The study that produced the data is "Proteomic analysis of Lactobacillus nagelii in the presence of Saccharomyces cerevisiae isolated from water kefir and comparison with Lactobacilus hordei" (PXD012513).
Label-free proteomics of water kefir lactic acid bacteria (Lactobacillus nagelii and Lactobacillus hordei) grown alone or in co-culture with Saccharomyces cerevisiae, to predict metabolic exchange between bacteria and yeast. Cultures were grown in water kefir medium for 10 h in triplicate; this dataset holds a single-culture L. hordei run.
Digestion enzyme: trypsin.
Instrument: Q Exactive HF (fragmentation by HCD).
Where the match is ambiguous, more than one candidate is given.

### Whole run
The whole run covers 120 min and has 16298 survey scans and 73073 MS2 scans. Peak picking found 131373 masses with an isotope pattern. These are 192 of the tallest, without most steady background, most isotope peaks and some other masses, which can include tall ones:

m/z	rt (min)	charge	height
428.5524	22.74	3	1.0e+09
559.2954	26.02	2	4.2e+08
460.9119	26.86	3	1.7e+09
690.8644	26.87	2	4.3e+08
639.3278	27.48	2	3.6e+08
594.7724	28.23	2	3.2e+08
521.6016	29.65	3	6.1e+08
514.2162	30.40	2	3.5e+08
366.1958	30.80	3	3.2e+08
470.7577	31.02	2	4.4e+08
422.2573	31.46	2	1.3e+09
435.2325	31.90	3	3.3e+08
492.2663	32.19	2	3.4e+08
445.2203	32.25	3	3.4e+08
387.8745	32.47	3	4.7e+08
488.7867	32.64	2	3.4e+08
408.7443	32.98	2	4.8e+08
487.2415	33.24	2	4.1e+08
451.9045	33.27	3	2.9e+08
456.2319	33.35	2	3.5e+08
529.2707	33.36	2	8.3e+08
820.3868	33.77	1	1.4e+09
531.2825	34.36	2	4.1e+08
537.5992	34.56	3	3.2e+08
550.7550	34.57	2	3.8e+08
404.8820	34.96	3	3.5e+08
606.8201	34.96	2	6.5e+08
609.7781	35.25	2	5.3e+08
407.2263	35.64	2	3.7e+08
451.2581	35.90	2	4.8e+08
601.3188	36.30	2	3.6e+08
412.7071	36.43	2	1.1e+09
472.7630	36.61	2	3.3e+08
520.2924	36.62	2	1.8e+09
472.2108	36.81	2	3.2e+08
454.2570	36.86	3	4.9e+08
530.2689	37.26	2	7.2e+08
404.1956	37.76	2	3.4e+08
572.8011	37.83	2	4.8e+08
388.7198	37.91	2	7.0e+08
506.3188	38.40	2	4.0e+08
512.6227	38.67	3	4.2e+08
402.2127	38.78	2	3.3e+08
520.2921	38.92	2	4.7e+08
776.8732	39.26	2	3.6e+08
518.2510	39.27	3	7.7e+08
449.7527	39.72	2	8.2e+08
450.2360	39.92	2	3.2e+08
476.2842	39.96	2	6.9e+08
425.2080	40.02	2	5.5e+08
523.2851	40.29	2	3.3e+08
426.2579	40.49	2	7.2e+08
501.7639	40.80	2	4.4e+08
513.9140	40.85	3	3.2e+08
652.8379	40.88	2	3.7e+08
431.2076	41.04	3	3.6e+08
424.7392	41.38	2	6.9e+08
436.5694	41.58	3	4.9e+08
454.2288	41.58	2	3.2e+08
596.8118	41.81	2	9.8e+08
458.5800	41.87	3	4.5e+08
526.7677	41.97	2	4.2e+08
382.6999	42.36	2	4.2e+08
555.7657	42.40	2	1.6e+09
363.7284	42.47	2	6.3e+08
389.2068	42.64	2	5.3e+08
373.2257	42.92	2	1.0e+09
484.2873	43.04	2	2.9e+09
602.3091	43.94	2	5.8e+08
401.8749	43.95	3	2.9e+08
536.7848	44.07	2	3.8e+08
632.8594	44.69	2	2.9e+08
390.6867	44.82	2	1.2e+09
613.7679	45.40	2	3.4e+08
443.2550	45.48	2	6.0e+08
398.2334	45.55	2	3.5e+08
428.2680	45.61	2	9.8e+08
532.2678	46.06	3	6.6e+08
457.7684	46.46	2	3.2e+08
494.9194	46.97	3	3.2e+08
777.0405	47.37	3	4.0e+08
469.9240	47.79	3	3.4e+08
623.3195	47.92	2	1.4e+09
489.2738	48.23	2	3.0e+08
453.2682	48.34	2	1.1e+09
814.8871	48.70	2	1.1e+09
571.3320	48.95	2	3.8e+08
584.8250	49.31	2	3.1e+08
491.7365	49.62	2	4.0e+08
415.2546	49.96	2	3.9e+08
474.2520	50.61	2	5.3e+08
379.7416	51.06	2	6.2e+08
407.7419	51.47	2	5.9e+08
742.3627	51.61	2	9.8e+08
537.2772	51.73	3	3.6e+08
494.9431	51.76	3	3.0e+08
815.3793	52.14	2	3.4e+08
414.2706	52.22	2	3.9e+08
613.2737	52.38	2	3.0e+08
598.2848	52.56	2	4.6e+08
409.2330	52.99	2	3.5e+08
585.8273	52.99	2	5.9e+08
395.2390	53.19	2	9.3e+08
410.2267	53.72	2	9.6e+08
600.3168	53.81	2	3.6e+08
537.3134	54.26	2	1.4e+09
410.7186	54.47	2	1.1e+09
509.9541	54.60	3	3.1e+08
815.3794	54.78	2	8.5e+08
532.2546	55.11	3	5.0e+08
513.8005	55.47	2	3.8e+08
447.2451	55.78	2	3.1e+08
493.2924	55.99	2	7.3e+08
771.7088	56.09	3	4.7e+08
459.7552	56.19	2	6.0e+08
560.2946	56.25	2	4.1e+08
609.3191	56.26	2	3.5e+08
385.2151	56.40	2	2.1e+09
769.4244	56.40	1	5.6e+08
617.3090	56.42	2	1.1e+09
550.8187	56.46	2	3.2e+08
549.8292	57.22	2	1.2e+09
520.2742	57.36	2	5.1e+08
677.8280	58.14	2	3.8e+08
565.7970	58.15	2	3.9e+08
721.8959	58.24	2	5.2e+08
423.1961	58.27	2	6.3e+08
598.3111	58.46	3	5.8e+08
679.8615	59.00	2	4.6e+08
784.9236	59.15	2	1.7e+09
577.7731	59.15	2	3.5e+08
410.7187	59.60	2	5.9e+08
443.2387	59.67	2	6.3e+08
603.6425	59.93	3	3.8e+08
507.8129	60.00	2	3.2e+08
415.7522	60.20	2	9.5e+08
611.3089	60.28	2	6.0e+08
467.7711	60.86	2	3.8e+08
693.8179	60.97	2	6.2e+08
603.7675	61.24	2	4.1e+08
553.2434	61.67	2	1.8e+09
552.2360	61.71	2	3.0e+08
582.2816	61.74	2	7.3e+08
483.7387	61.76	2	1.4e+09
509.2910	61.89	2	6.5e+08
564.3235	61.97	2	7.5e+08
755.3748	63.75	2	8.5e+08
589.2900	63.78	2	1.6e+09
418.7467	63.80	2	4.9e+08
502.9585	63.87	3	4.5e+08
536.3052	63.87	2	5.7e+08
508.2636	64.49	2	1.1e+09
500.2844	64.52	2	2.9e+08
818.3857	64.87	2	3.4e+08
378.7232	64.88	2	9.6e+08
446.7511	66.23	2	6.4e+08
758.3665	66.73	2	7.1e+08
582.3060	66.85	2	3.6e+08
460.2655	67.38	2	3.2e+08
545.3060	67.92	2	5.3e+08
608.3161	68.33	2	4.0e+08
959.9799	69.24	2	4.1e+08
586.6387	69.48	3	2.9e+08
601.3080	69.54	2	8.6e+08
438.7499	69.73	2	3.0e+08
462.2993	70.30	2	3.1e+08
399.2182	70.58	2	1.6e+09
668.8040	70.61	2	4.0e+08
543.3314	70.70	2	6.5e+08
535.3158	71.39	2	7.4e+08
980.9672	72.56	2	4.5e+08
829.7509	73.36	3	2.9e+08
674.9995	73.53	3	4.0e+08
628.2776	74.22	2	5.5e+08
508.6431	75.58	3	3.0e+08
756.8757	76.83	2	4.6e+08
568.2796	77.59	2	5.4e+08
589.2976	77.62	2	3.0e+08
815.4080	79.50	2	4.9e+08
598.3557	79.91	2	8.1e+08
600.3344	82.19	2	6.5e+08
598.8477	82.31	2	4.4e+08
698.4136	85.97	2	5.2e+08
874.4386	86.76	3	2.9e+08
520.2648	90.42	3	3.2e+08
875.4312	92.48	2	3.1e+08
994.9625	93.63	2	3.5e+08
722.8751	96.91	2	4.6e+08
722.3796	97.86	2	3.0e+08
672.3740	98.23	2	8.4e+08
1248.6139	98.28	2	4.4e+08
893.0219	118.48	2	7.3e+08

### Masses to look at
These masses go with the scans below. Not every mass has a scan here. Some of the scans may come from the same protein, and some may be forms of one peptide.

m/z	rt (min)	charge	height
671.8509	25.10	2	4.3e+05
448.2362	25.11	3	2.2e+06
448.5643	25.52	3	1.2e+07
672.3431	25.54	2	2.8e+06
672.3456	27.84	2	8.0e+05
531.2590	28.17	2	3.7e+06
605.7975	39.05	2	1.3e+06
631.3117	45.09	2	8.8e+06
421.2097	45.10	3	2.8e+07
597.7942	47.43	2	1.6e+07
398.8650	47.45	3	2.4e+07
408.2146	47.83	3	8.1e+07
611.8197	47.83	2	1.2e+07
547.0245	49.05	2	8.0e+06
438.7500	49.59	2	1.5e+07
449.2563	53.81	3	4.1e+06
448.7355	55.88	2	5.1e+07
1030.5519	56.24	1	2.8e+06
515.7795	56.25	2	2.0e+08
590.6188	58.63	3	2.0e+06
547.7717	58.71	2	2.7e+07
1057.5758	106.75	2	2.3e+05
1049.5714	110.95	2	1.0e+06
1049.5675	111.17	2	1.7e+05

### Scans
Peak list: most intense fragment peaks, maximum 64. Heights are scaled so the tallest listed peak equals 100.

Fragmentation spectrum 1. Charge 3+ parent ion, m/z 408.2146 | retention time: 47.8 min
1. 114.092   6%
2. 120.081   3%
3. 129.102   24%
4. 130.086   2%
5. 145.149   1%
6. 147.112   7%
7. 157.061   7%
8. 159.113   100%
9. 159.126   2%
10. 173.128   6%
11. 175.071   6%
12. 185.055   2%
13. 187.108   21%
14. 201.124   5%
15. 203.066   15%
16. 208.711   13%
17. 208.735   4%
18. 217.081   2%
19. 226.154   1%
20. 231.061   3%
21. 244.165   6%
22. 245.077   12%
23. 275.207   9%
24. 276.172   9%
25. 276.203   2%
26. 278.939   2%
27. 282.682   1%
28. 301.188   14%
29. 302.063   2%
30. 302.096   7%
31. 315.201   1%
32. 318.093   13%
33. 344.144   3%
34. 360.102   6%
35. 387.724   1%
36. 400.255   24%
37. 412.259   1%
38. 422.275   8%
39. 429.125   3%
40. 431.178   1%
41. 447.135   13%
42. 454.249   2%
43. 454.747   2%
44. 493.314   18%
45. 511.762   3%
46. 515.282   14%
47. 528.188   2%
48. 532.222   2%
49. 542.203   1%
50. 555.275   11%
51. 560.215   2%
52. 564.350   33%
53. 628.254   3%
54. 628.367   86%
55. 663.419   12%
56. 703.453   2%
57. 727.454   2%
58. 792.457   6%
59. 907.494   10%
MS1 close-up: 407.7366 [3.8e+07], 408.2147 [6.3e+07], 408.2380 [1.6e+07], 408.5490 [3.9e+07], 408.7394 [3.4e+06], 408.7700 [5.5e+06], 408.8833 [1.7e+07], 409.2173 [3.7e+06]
Explained peaks: 147.11 y1 +K; 275.21 y2 +K; 422.28 y3 +F; 493.31 y4 +A; 564.35 y5 +A; 282.68 y5++; 663.42 y6 +V; 792.46 y7 +E; 907.49 y8 +D; 454.25 y8++; 511.76 y9++ +D; 555.28 y10++ +S; 201.12 b2 +IS; 431.18 b4 +DD; 560.22 b5 +E; 129.10 y1-H2O; 130.09 y1-NH3; 387.72 y7-H2O++; 542.20 b5-H2O; 173.13 a2; 532.22 a5; 318.09 internal SDD; 344.14 internal DEV; 360.10 internal DDE; 447.14 internal SDDE; 120.08 imm. F; 454.75 y8++ isotope
Suggested sequence: ISDDEVAAFKK, 99%
Likely also present: SVIDVGPK/2 at m/z 407.74, with 187.11 b2; 244.17 y2; 301.19 y3; 400.26 y4; 515.28 y5; 628.37 y6

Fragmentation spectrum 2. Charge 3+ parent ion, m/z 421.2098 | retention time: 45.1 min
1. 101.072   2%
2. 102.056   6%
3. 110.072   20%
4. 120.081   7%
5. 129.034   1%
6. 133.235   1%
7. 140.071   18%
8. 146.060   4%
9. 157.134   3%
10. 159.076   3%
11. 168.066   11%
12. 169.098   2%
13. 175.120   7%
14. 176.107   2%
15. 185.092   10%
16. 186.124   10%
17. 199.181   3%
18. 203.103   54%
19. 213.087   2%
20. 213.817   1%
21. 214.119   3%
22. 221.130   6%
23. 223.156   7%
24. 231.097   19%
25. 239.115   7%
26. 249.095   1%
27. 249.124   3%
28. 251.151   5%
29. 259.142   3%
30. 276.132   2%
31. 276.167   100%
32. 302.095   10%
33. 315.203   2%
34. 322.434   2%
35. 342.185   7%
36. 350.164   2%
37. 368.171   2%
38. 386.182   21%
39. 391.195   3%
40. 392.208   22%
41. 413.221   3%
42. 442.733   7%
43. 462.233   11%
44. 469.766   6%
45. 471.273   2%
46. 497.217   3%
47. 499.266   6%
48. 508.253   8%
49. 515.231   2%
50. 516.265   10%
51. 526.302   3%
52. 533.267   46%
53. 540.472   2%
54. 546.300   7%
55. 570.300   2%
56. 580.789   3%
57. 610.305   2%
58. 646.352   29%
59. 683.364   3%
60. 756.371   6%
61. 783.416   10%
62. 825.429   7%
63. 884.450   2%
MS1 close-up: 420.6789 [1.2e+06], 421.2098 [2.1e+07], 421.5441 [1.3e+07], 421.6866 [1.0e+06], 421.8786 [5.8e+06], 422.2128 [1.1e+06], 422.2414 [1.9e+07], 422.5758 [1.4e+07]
Explained peaks: 175.12 y1 +R; 276.17 y2 +T; 391.20 y3 +D; 462.23 y4 +A; 533.27 y5 +A; 646.35 y6 +I; 783.42 y7 +H; 392.21 y7++; 884.45 y8 +T; 442.73 y8++; 516.27 y9++ +F; 580.79 y10++ +E; 231.10 b2 +TE; 259.14 y2-NH3; 213.09 b2-H2O; 203.10 a2; 221.13 internal FT-CO; 223.16 internal HI-CO; 239.12 internal TH; 249.12 internal FT; 251.15 internal HI; 368.17 internal FTH-H2O; 386.18 internal FTH; 499.27 internal FTHI; 102.06 imm. E; 110.07 imm. H; 120.08 imm. F
Suggested sequence: TEFTHIAADTR, 99%

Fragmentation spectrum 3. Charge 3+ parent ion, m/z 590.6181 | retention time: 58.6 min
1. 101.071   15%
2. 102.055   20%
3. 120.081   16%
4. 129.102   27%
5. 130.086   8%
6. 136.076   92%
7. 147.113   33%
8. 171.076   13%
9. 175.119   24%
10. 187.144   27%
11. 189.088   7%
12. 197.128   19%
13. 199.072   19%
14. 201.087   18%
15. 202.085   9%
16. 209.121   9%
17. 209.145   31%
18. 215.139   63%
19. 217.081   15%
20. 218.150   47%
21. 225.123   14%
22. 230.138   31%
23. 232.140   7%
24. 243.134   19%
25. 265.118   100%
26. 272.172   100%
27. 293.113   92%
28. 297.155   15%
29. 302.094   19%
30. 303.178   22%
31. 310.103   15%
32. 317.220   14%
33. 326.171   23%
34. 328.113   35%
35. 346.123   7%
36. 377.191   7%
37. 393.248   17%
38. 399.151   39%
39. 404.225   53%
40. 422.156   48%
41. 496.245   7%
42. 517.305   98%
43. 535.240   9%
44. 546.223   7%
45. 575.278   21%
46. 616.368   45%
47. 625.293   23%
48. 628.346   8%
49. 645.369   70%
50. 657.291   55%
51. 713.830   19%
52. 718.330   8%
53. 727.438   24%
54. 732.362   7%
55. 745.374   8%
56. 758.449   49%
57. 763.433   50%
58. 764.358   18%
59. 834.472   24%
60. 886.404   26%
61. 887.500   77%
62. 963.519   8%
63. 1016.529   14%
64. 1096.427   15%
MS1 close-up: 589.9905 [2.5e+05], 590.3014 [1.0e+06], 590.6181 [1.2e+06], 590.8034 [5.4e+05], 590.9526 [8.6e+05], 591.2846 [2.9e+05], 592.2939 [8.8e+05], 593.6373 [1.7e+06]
Explained peaks: 147.11 y1 +K; 218.15 y2 +A; 496.25 y4 +YD; 657.29 y11++; 713.83 y12++ +L; 764.36 y13++ +T; 243.13 b2 +EL; 129.10 y1-H2O; 130.09 y1-NH3; 625.29 y11-CH4SO++; 732.36 y13-CH4SO++; 225.12 b2-H2O; 326.17 b3-H2O; 102.06 a1; 215.14 a2; 136.08 imm. Y
Suggested sequence: ELTLGEVNRM(ox)DYDAK, 90%

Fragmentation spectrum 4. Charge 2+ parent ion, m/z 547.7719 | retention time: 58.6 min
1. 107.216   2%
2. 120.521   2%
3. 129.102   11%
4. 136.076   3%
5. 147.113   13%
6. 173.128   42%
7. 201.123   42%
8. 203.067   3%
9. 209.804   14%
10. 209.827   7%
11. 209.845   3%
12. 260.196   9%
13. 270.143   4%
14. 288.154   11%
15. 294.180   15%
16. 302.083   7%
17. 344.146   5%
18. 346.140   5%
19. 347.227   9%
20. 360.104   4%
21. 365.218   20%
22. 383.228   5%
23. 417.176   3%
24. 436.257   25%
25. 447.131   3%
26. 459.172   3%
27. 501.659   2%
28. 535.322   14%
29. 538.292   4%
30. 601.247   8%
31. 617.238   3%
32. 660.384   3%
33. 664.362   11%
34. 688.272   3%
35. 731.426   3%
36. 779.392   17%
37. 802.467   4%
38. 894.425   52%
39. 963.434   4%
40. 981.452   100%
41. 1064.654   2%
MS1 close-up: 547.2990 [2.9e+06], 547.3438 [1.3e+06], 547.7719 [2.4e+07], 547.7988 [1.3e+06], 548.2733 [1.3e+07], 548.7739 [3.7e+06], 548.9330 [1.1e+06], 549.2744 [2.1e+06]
Compared with scan 1, this peptide measures about 128.09 Da lighter. Shared peaks include scan 1's b2 and y1. Shifted by that mass: scan 1's y3 to 294.18 (y2 here), y4 to 365.22 (y3 here), y5 to 436.26 (y4 here), y6 to 535.32 (y5 here), y7 to 664.36 (y6 here).
Explained peaks: 147.11 y1 +K; 294.18 y2 +F; 365.22 y3 +A; 436.26 y4 +A; 535.32 y5 +V; 664.36 y6 +E; 779.39 y7 +D; 894.43 y8 +D; 981.45 y9 +S; 201.12 b2 +IS; 129.10 y1-H2O; 963.43 y9-H2O; 173.13 a2; 288.15 a3; 203.07 internal SD; 344.15 internal DEV; 360.10 internal DDE; 459.17 internal DDEV
Suggested sequence: ISDDEVAAFK, 99%

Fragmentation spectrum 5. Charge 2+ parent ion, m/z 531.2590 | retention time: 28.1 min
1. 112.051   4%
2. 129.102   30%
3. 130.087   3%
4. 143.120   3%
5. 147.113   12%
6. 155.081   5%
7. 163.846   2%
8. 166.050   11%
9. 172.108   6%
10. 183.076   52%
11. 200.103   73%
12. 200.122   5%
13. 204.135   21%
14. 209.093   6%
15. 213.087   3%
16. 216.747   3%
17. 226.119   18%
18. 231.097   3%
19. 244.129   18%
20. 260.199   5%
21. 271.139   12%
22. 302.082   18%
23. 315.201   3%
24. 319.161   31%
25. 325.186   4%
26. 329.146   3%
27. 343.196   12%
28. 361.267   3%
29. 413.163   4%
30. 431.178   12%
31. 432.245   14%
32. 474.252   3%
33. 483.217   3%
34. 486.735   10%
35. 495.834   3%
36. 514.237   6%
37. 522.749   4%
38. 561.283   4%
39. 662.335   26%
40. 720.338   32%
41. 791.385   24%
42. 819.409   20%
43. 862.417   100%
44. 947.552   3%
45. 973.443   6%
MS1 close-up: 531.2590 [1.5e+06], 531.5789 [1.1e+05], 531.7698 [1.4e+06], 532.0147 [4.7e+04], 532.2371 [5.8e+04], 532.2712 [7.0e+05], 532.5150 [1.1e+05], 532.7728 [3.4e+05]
Explained peaks: 147.11 y1 +K; 204.14 y2 +G; 319.16 y3 +N(deam); 432.25 y4 +I; 561.28 y5 +E; 662.34 y6 +T; 791.39 y7 +E; 862.42 y8 +A; 200.10 b2 +AQ; 271.14 b3 +A; 129.10 y1-H2O; 130.09 y1-NH3; 973.44 y9-NH3; 486.74 y9-H2O++; 183.08 b2-NH3; 483.22 b5-H2O; 172.11 a2; 522.75 p-NH3++; 213.09 internal ET-H2O; 231.10 internal ET; 329.15 internal QAE; 431.18 internal AETE
Suggested sequence: AQAETEIN(deam)GK, 99%

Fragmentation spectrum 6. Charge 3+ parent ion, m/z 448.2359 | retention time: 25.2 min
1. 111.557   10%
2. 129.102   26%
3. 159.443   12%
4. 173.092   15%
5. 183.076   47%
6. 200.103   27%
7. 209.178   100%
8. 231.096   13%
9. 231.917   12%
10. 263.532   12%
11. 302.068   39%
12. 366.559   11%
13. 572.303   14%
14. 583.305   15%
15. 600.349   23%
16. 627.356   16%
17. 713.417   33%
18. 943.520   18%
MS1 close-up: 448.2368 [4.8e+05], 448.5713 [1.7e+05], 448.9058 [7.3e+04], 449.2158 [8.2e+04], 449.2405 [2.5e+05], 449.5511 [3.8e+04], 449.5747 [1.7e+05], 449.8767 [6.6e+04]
Compared with scan 5, the neutral mass is about 281.18 Da heavier. Shared peaks include that scan's b2. Shifted by that mass: that scan's y3 to 600.35 (y6 here), y6 to 943.52 (y9 here).
Explained peaks: 600.35 y6; 943.52 y9 +TEI; 572.30 y11++ +AE; 200.10 b2 +AQ; 129.10 y1-H2O; 183.08 b2-NH3
Suggested sequence: AQAETEINGKGPK, 90%

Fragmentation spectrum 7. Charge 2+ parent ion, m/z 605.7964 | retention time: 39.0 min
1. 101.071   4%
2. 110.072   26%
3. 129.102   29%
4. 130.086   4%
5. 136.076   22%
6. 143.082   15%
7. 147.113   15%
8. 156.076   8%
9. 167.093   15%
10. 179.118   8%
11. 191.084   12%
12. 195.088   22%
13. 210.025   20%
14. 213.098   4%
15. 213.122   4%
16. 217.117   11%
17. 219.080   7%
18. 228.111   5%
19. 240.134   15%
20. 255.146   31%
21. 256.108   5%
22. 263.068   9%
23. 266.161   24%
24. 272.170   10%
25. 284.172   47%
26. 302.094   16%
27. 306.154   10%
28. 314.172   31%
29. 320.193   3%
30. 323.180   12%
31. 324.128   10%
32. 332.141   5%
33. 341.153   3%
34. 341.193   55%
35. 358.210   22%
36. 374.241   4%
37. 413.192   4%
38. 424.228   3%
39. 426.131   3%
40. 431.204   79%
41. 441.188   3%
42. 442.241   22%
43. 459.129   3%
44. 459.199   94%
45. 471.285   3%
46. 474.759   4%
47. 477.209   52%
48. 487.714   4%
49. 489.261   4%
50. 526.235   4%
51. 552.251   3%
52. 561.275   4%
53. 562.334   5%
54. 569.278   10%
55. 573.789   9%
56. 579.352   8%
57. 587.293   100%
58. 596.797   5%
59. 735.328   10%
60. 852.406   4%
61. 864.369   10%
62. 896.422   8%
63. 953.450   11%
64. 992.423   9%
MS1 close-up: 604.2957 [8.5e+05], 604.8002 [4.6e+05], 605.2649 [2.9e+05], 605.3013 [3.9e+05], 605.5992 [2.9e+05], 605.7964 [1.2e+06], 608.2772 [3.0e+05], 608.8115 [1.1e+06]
Explained peaks: 147.11 y1 +K; 358.21 y4 +PGG; 471.29 y5 +L; 474.76 y9++; 263.07 b2 +M(ox)D; 426.13 b3 +Y; 129.10 y1-H2O; 130.09 y1-NH3; 573.79 p-CH4SO++; 596.80 p-H2O++; 136.08 imm. Y
Suggested sequence: M(ox)DYDAKLPGGK, 90%

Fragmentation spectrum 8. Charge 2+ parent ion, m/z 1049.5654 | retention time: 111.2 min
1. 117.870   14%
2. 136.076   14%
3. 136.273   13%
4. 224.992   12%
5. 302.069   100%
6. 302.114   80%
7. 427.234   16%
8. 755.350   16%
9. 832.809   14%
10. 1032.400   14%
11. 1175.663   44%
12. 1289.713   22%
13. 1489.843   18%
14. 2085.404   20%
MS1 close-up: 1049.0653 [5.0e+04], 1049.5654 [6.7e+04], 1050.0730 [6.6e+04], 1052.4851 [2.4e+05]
Explained peaks: 1175.66 y10; 1289.71 y11 +N; 1489.84 y13 +TV; 136.08 imm. Y
Suggested sequence: MIYTVTVNPSIDYIVQLK selected as M+1, 60%

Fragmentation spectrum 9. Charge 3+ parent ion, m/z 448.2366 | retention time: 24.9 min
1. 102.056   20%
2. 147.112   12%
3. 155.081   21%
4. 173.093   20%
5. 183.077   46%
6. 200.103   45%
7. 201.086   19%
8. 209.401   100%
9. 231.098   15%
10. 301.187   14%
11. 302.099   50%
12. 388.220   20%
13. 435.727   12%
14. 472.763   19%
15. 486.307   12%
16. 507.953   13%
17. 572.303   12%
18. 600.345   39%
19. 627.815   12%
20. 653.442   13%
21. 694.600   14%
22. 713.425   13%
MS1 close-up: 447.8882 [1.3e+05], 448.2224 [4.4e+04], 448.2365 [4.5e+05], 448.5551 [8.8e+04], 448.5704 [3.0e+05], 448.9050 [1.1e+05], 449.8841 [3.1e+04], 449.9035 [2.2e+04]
Same precursor as scan 6 and at about the same time. The peaks in common include that scan's b2, y6 and y11++.
Explained peaks: 147.11 y1 +K; 301.19 y3 +GP; 486.31 y5 +GK; 600.35 y6 +N; 713.43 y7 +I; 572.30 y11++; 200.10 b2 +AQ; 627.82 y12-NH3++; 183.08 b2-NH3; 102.06 imm. E
Suggested sequence: AQAETEINGKGPK, 99%

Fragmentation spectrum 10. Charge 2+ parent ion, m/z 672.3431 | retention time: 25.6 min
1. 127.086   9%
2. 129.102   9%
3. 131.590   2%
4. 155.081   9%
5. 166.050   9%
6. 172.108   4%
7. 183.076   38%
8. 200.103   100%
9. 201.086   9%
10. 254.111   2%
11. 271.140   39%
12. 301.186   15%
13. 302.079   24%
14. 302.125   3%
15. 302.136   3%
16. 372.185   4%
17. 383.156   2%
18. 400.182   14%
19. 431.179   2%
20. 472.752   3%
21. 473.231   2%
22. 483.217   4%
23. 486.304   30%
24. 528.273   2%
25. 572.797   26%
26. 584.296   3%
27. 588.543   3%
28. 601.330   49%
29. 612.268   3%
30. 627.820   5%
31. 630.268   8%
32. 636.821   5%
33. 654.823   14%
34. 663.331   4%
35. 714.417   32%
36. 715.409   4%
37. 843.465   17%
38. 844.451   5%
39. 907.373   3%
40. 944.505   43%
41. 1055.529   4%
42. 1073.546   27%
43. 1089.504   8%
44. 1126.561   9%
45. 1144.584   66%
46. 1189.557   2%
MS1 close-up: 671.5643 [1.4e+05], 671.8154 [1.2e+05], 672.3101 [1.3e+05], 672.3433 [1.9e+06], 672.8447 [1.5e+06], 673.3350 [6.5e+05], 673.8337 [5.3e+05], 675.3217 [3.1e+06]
Compared with scan 9, the neutral mass is about 0.98 Da heavier. Recurring here: scan 9's b2, y3 and y5. Shifted by that mass, divided by the ion's charge: that scan's y6 to 601.33, y7 to 714.42, y11++ to 572.80.
Explained peaks: 301.19 y3 +GPK; 486.30 y5 +GK; 601.33 y6 +N(deam); 714.42 y7 +I; 843.47 y8 +E; 944.51 y9 +T; 472.75 y9++; 1073.55 y10 +E; 1144.58 y11 +A; 572.80 y11++; 636.82 y12++ +Q; 200.10 b2 +AQ; 271.14 b3 +A; 400.18 b4 +E; 630.27 b6 +TE; 129.10 y1-H2O; 584.30 y6-NH3; 1055.53 y10-H2O; 528.27 y10-H2O++; 1126.56 y11-H2O; 627.82 y12-H2O++; 183.08 b2-NH3; 254.11 b3-NH3; 383.16 b4-NH3; 483.22 b5-H2O; 612.27 b6-H2O; 172.11 a2; 372.19 a4; 663.33 p-H2O++; 127.09 internal GP-CO; 155.08 internal GP; 201.09 internal AE; 302.14 internal AET; 431.18 internal AETE
Suggested sequence: AQAETEIN(deam)GKGPK, 99%

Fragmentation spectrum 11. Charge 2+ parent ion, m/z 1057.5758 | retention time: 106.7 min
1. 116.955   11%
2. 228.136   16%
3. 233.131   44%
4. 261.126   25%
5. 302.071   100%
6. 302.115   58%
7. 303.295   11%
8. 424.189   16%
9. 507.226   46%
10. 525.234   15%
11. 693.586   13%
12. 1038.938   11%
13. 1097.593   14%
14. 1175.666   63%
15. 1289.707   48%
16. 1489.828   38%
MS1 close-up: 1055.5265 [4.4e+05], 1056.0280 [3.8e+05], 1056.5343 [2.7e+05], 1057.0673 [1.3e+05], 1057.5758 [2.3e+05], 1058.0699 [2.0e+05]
Explained peaks: 1175.67 y10; 1289.71 y11 +N; 1489.83 y13 +TV; 261.13 b2 +M(ox)I; 424.19 b3 +Y; 525.23 b4 +T; 507.23 b4-H2O; 233.13 a2; 228.14 internal VQ
Suggested sequence: M(ox)IYTVTVNPSIDYIVQLK selected as M+1, 90%

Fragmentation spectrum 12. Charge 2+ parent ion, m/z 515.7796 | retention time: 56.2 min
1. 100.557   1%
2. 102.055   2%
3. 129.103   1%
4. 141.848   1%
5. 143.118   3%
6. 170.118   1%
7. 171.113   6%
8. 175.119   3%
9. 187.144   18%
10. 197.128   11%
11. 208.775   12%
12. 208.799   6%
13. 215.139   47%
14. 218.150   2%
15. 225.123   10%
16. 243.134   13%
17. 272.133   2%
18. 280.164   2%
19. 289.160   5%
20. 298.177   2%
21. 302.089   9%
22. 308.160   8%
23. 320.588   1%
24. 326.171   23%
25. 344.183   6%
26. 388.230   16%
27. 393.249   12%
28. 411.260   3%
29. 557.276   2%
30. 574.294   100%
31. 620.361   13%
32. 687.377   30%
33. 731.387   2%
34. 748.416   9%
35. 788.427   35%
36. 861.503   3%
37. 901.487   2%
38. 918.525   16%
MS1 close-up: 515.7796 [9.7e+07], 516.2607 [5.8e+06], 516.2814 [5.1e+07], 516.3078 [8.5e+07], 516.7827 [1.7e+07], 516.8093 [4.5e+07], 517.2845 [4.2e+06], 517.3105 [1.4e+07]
Explained peaks: 175.12 y1 +R; 289.16 y2 +N; 388.23 y3 +V; 574.29 y5 +GE; 687.38 y6 +L; 788.43 y7 +T; 243.13 b2 +EL; 344.18 b3 +T; 272.13 y2-NH3; 225.12 b2-H2O; 326.17 b3-H2O; 102.06 a1; 215.14 a2
Suggested sequence: ELTLGEVNR, 99%
Likely also present: IGLQTTSLAK/2 at m/z 516.31, with 171.11 b2; 218.15 y2; 620.36 y6; 748.42 y7; 861.50 y8; 918.53 y9

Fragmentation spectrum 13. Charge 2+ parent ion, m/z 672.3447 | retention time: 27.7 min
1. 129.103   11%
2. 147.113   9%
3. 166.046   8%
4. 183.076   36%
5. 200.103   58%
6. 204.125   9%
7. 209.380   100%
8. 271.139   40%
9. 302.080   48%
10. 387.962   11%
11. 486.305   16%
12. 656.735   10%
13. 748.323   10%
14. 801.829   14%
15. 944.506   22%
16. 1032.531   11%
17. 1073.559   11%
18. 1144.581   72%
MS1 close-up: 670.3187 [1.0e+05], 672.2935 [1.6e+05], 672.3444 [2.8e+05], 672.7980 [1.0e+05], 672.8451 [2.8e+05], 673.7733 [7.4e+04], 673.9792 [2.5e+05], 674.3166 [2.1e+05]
The same precursor as scan 10, but 2 min later. The peaks in common include scan 10's b2, b3, y5, y9 and y11.
Explained peaks: 147.11 y1 +K; 486.31 y5; 944.51 y9; 1144.58 y11 +AE; 200.10 b2 +AQ; 271.14 b3 +A; 129.10 y1-H2O; 183.08 b2-NH3
Suggested sequence: AQAETEIN(deam)GKGPK, 85%

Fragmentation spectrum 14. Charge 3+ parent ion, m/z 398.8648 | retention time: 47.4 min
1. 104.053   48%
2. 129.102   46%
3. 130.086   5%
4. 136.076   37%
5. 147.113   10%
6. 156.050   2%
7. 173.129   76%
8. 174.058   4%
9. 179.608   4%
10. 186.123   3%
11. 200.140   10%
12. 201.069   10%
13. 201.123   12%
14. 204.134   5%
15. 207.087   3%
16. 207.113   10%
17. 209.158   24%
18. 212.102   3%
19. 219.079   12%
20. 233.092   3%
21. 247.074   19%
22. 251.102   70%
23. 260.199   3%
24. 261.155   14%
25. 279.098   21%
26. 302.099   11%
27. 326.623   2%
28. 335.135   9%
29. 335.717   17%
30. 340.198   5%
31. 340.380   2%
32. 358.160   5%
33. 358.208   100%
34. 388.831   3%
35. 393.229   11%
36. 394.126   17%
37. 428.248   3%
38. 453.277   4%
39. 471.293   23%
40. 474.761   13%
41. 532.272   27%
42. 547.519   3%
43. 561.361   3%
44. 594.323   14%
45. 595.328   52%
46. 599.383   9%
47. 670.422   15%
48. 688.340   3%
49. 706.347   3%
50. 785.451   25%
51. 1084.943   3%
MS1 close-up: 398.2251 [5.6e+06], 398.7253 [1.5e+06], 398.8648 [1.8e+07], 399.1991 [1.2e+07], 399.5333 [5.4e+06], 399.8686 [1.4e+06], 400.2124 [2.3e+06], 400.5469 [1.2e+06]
Compared with scan 7, the neutral mass is about 16.01 Da lighter. Shared peaks include that scan's y1, y4, y5 and y9++.
Explained peaks: 147.11 y1 +K; 204.13 y2 +G; 261.16 y3 +G; 358.21 y4 +P; 179.61 y4++; 471.29 y5 +L; 599.38 y6 +K; 670.42 y7 +A; 335.72 y7++; 785.45 y8 +D; 393.23 y8++; 474.76 y9++ +Y; 532.27 y10++ +D; 247.07 b2 +MD; 129.10 y1-H2O; 130.09 y1-NH3; 186.12 y2-H2O; 340.20 y4-H2O; 219.08 a2; 200.14 internal AK; 212.10 internal PGG; 251.10 internal DY-CO; 279.10 internal DY; 394.13 internal DYD; 428.25 internal DAKL; 104.05 imm. M; 136.08 imm. Y
Suggested sequence: MDYDAKLPGGK, 99%

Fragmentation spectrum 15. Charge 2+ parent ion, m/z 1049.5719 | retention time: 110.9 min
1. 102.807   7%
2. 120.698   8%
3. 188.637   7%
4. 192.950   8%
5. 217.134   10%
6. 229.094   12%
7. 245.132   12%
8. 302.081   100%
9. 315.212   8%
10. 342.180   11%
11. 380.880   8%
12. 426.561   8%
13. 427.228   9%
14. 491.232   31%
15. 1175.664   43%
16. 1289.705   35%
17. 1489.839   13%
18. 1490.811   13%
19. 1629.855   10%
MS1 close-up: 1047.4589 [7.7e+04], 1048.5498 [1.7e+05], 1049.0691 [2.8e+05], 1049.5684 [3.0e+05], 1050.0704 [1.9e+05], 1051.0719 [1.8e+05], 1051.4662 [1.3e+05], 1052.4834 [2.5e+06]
Explained peaks: 1175.66 y10; 1289.71 y11 +N; 1489.84 y13 +TV; 245.13 b2 +MI; 491.23 b4-H2O; 217.13 a2
Suggested sequence: MIYTVTVNPSIDYIVQLK selected as M+1, 60%

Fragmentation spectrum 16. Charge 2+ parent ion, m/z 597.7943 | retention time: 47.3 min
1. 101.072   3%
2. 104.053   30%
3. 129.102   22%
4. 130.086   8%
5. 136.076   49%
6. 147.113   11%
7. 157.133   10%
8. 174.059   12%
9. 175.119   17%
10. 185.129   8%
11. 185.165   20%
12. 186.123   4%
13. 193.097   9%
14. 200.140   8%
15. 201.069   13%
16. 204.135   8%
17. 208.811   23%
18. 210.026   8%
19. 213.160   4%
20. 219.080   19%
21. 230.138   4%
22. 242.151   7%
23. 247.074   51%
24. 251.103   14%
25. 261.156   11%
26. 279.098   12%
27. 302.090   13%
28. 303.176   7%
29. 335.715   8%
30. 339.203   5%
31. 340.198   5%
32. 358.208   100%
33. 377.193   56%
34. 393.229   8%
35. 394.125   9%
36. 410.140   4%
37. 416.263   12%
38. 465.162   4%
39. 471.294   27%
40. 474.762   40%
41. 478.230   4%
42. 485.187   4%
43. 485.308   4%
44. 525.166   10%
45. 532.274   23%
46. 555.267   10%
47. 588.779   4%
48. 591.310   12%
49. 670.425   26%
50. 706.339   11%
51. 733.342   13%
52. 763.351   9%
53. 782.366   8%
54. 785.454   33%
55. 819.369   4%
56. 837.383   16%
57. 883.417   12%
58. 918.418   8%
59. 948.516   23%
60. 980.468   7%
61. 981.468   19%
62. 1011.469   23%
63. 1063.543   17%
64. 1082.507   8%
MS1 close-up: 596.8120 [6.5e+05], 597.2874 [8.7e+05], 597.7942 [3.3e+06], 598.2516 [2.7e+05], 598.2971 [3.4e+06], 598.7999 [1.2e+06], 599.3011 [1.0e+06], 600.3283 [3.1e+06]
The same neutral mass as scan 14, at another charge and at about the same time. The peaks in common include scan 14's y4, y5, y7, y7++, y8, y8++, y9++ and y10++.
Explained peaks: 147.11 y1 +K; 204.14 y2 +G; 261.16 y3 +G; 358.21 y4 +P; 471.29 y5 +L; 670.43 y7 +AK; 335.72 y7++; 785.45 y8 +D; 393.23 y8++; 948.52 y9 +Y; 474.76 y9++; 1063.54 y10 +D; 532.27 y10++; 247.07 b2 +MD; 410.14 b3 +Y; 525.17 b4 +D; 837.38 b7 +AKL; 129.10 y1-H2O; 130.09 y1-NH3; 186.12 y2-H2O; 340.20 y4-H2O; 819.37 b7-H2O; 219.08 a2; 200.14 internal AK; 251.10 internal DY-CO; 279.10 internal DY; 394.13 internal DYD; 465.16 internal DYDA; 478.23 internal YDAK; 104.05 imm. M; 136.08 imm. Y
Suggested sequence: MDYDAKLPGGK, 99%

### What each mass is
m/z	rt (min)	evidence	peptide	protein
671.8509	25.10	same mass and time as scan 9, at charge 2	AQAETEINGKGPK	Tagatose-6-phosphate kinase (A0A3Q8CAS1)
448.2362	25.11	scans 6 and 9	AQAETEINGKGPK	Tagatose-6-phosphate kinase (A0A3Q8CAS1)
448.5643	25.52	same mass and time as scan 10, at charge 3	AQAETEIN(deam)GKGPK	Tagatose-6-phosphate kinase (A0A3Q8CAS1)
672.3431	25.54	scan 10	AQAETEIN(deam)GKGPK	Tagatose-6-phosphate kinase (A0A3Q8CAS1)
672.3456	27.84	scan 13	AQAETEIN(deam)GKGPK	Tagatose-6-phosphate kinase (A0A3Q8CAS1)
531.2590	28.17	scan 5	AQAETEIN(deam)GK	Tagatose-6-phosphate kinase (A0A3Q8CAS1)
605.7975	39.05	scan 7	M(ox)DYDAKLPGGK	Tagatose-6-phosphate kinase (A0A3Q8CAS1)
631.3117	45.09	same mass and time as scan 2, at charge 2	TEFTHIAADTR	Tagatose-6-phosphate kinase (A0A3Q8CAS1)
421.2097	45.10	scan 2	TEFTHIAADTR	Tagatose-6-phosphate kinase (A0A3Q8CAS1)
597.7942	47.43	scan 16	MDYDAKLPGGK	Tagatose-6-phosphate kinase (A0A3Q8CAS1)
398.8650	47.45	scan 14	MDYDAKLPGGK	Tagatose-6-phosphate kinase (A0A3Q8CAS1)
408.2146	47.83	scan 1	ISDDEVAAFKK	Tagatose-6-phosphate kinase (A0A3Q8CAS1)
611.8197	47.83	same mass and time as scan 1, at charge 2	ISDDEVAAFKK	Tagatose-6-phosphate kinase (A0A3Q8CAS1)
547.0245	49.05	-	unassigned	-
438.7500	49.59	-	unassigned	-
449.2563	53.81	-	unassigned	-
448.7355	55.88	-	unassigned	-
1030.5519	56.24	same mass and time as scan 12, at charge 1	ELTLGEVNR	Tagatose-6-phosphate kinase (A0A3Q8CAS1)
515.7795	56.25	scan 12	ELTLGEVNR	Tagatose-6-phosphate kinase (A0A3Q8CAS1)
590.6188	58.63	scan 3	ELTLGEVNRM(ox)DYDAK	Tagatose-6-phosphate kinase (A0A3Q8CAS1)
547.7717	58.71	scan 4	ISDDEVAAFK	Tagatose-6-phosphate kinase (A0A3Q8CAS1)
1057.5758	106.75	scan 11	M(ox)IYTVTVNPSIDYIVQLK selected as M+1	Tagatose-6-phosphate kinase (A0A3Q8CAS1)
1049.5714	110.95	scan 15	MIYTVTVNPSIDYIVQLK selected as M+1 (uncertain)	Tagatose-6-phosphate kinase (A0A3Q8CAS1), if the peptide is right
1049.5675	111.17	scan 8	MIYTVTVNPSIDYIVQLK selected as M+1 (uncertain)	Tagatose-6-phosphate kinase (A0A3Q8CAS1), if the peptide is right

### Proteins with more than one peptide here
- Scans 1, 2, 3, 4, 5, 6, 7, 9, 10, 11, 12, 13, 14 and 16: 9 peptides of Tagatose-6-phosphate kinase (BSQ49_00325, A0A3Q8CAS1, Liquorilactobacillus hordei). These scans cover residues 1-38, 78-88 and 95-118 of its 305 residues. Scans 8 and 15 may belong here too.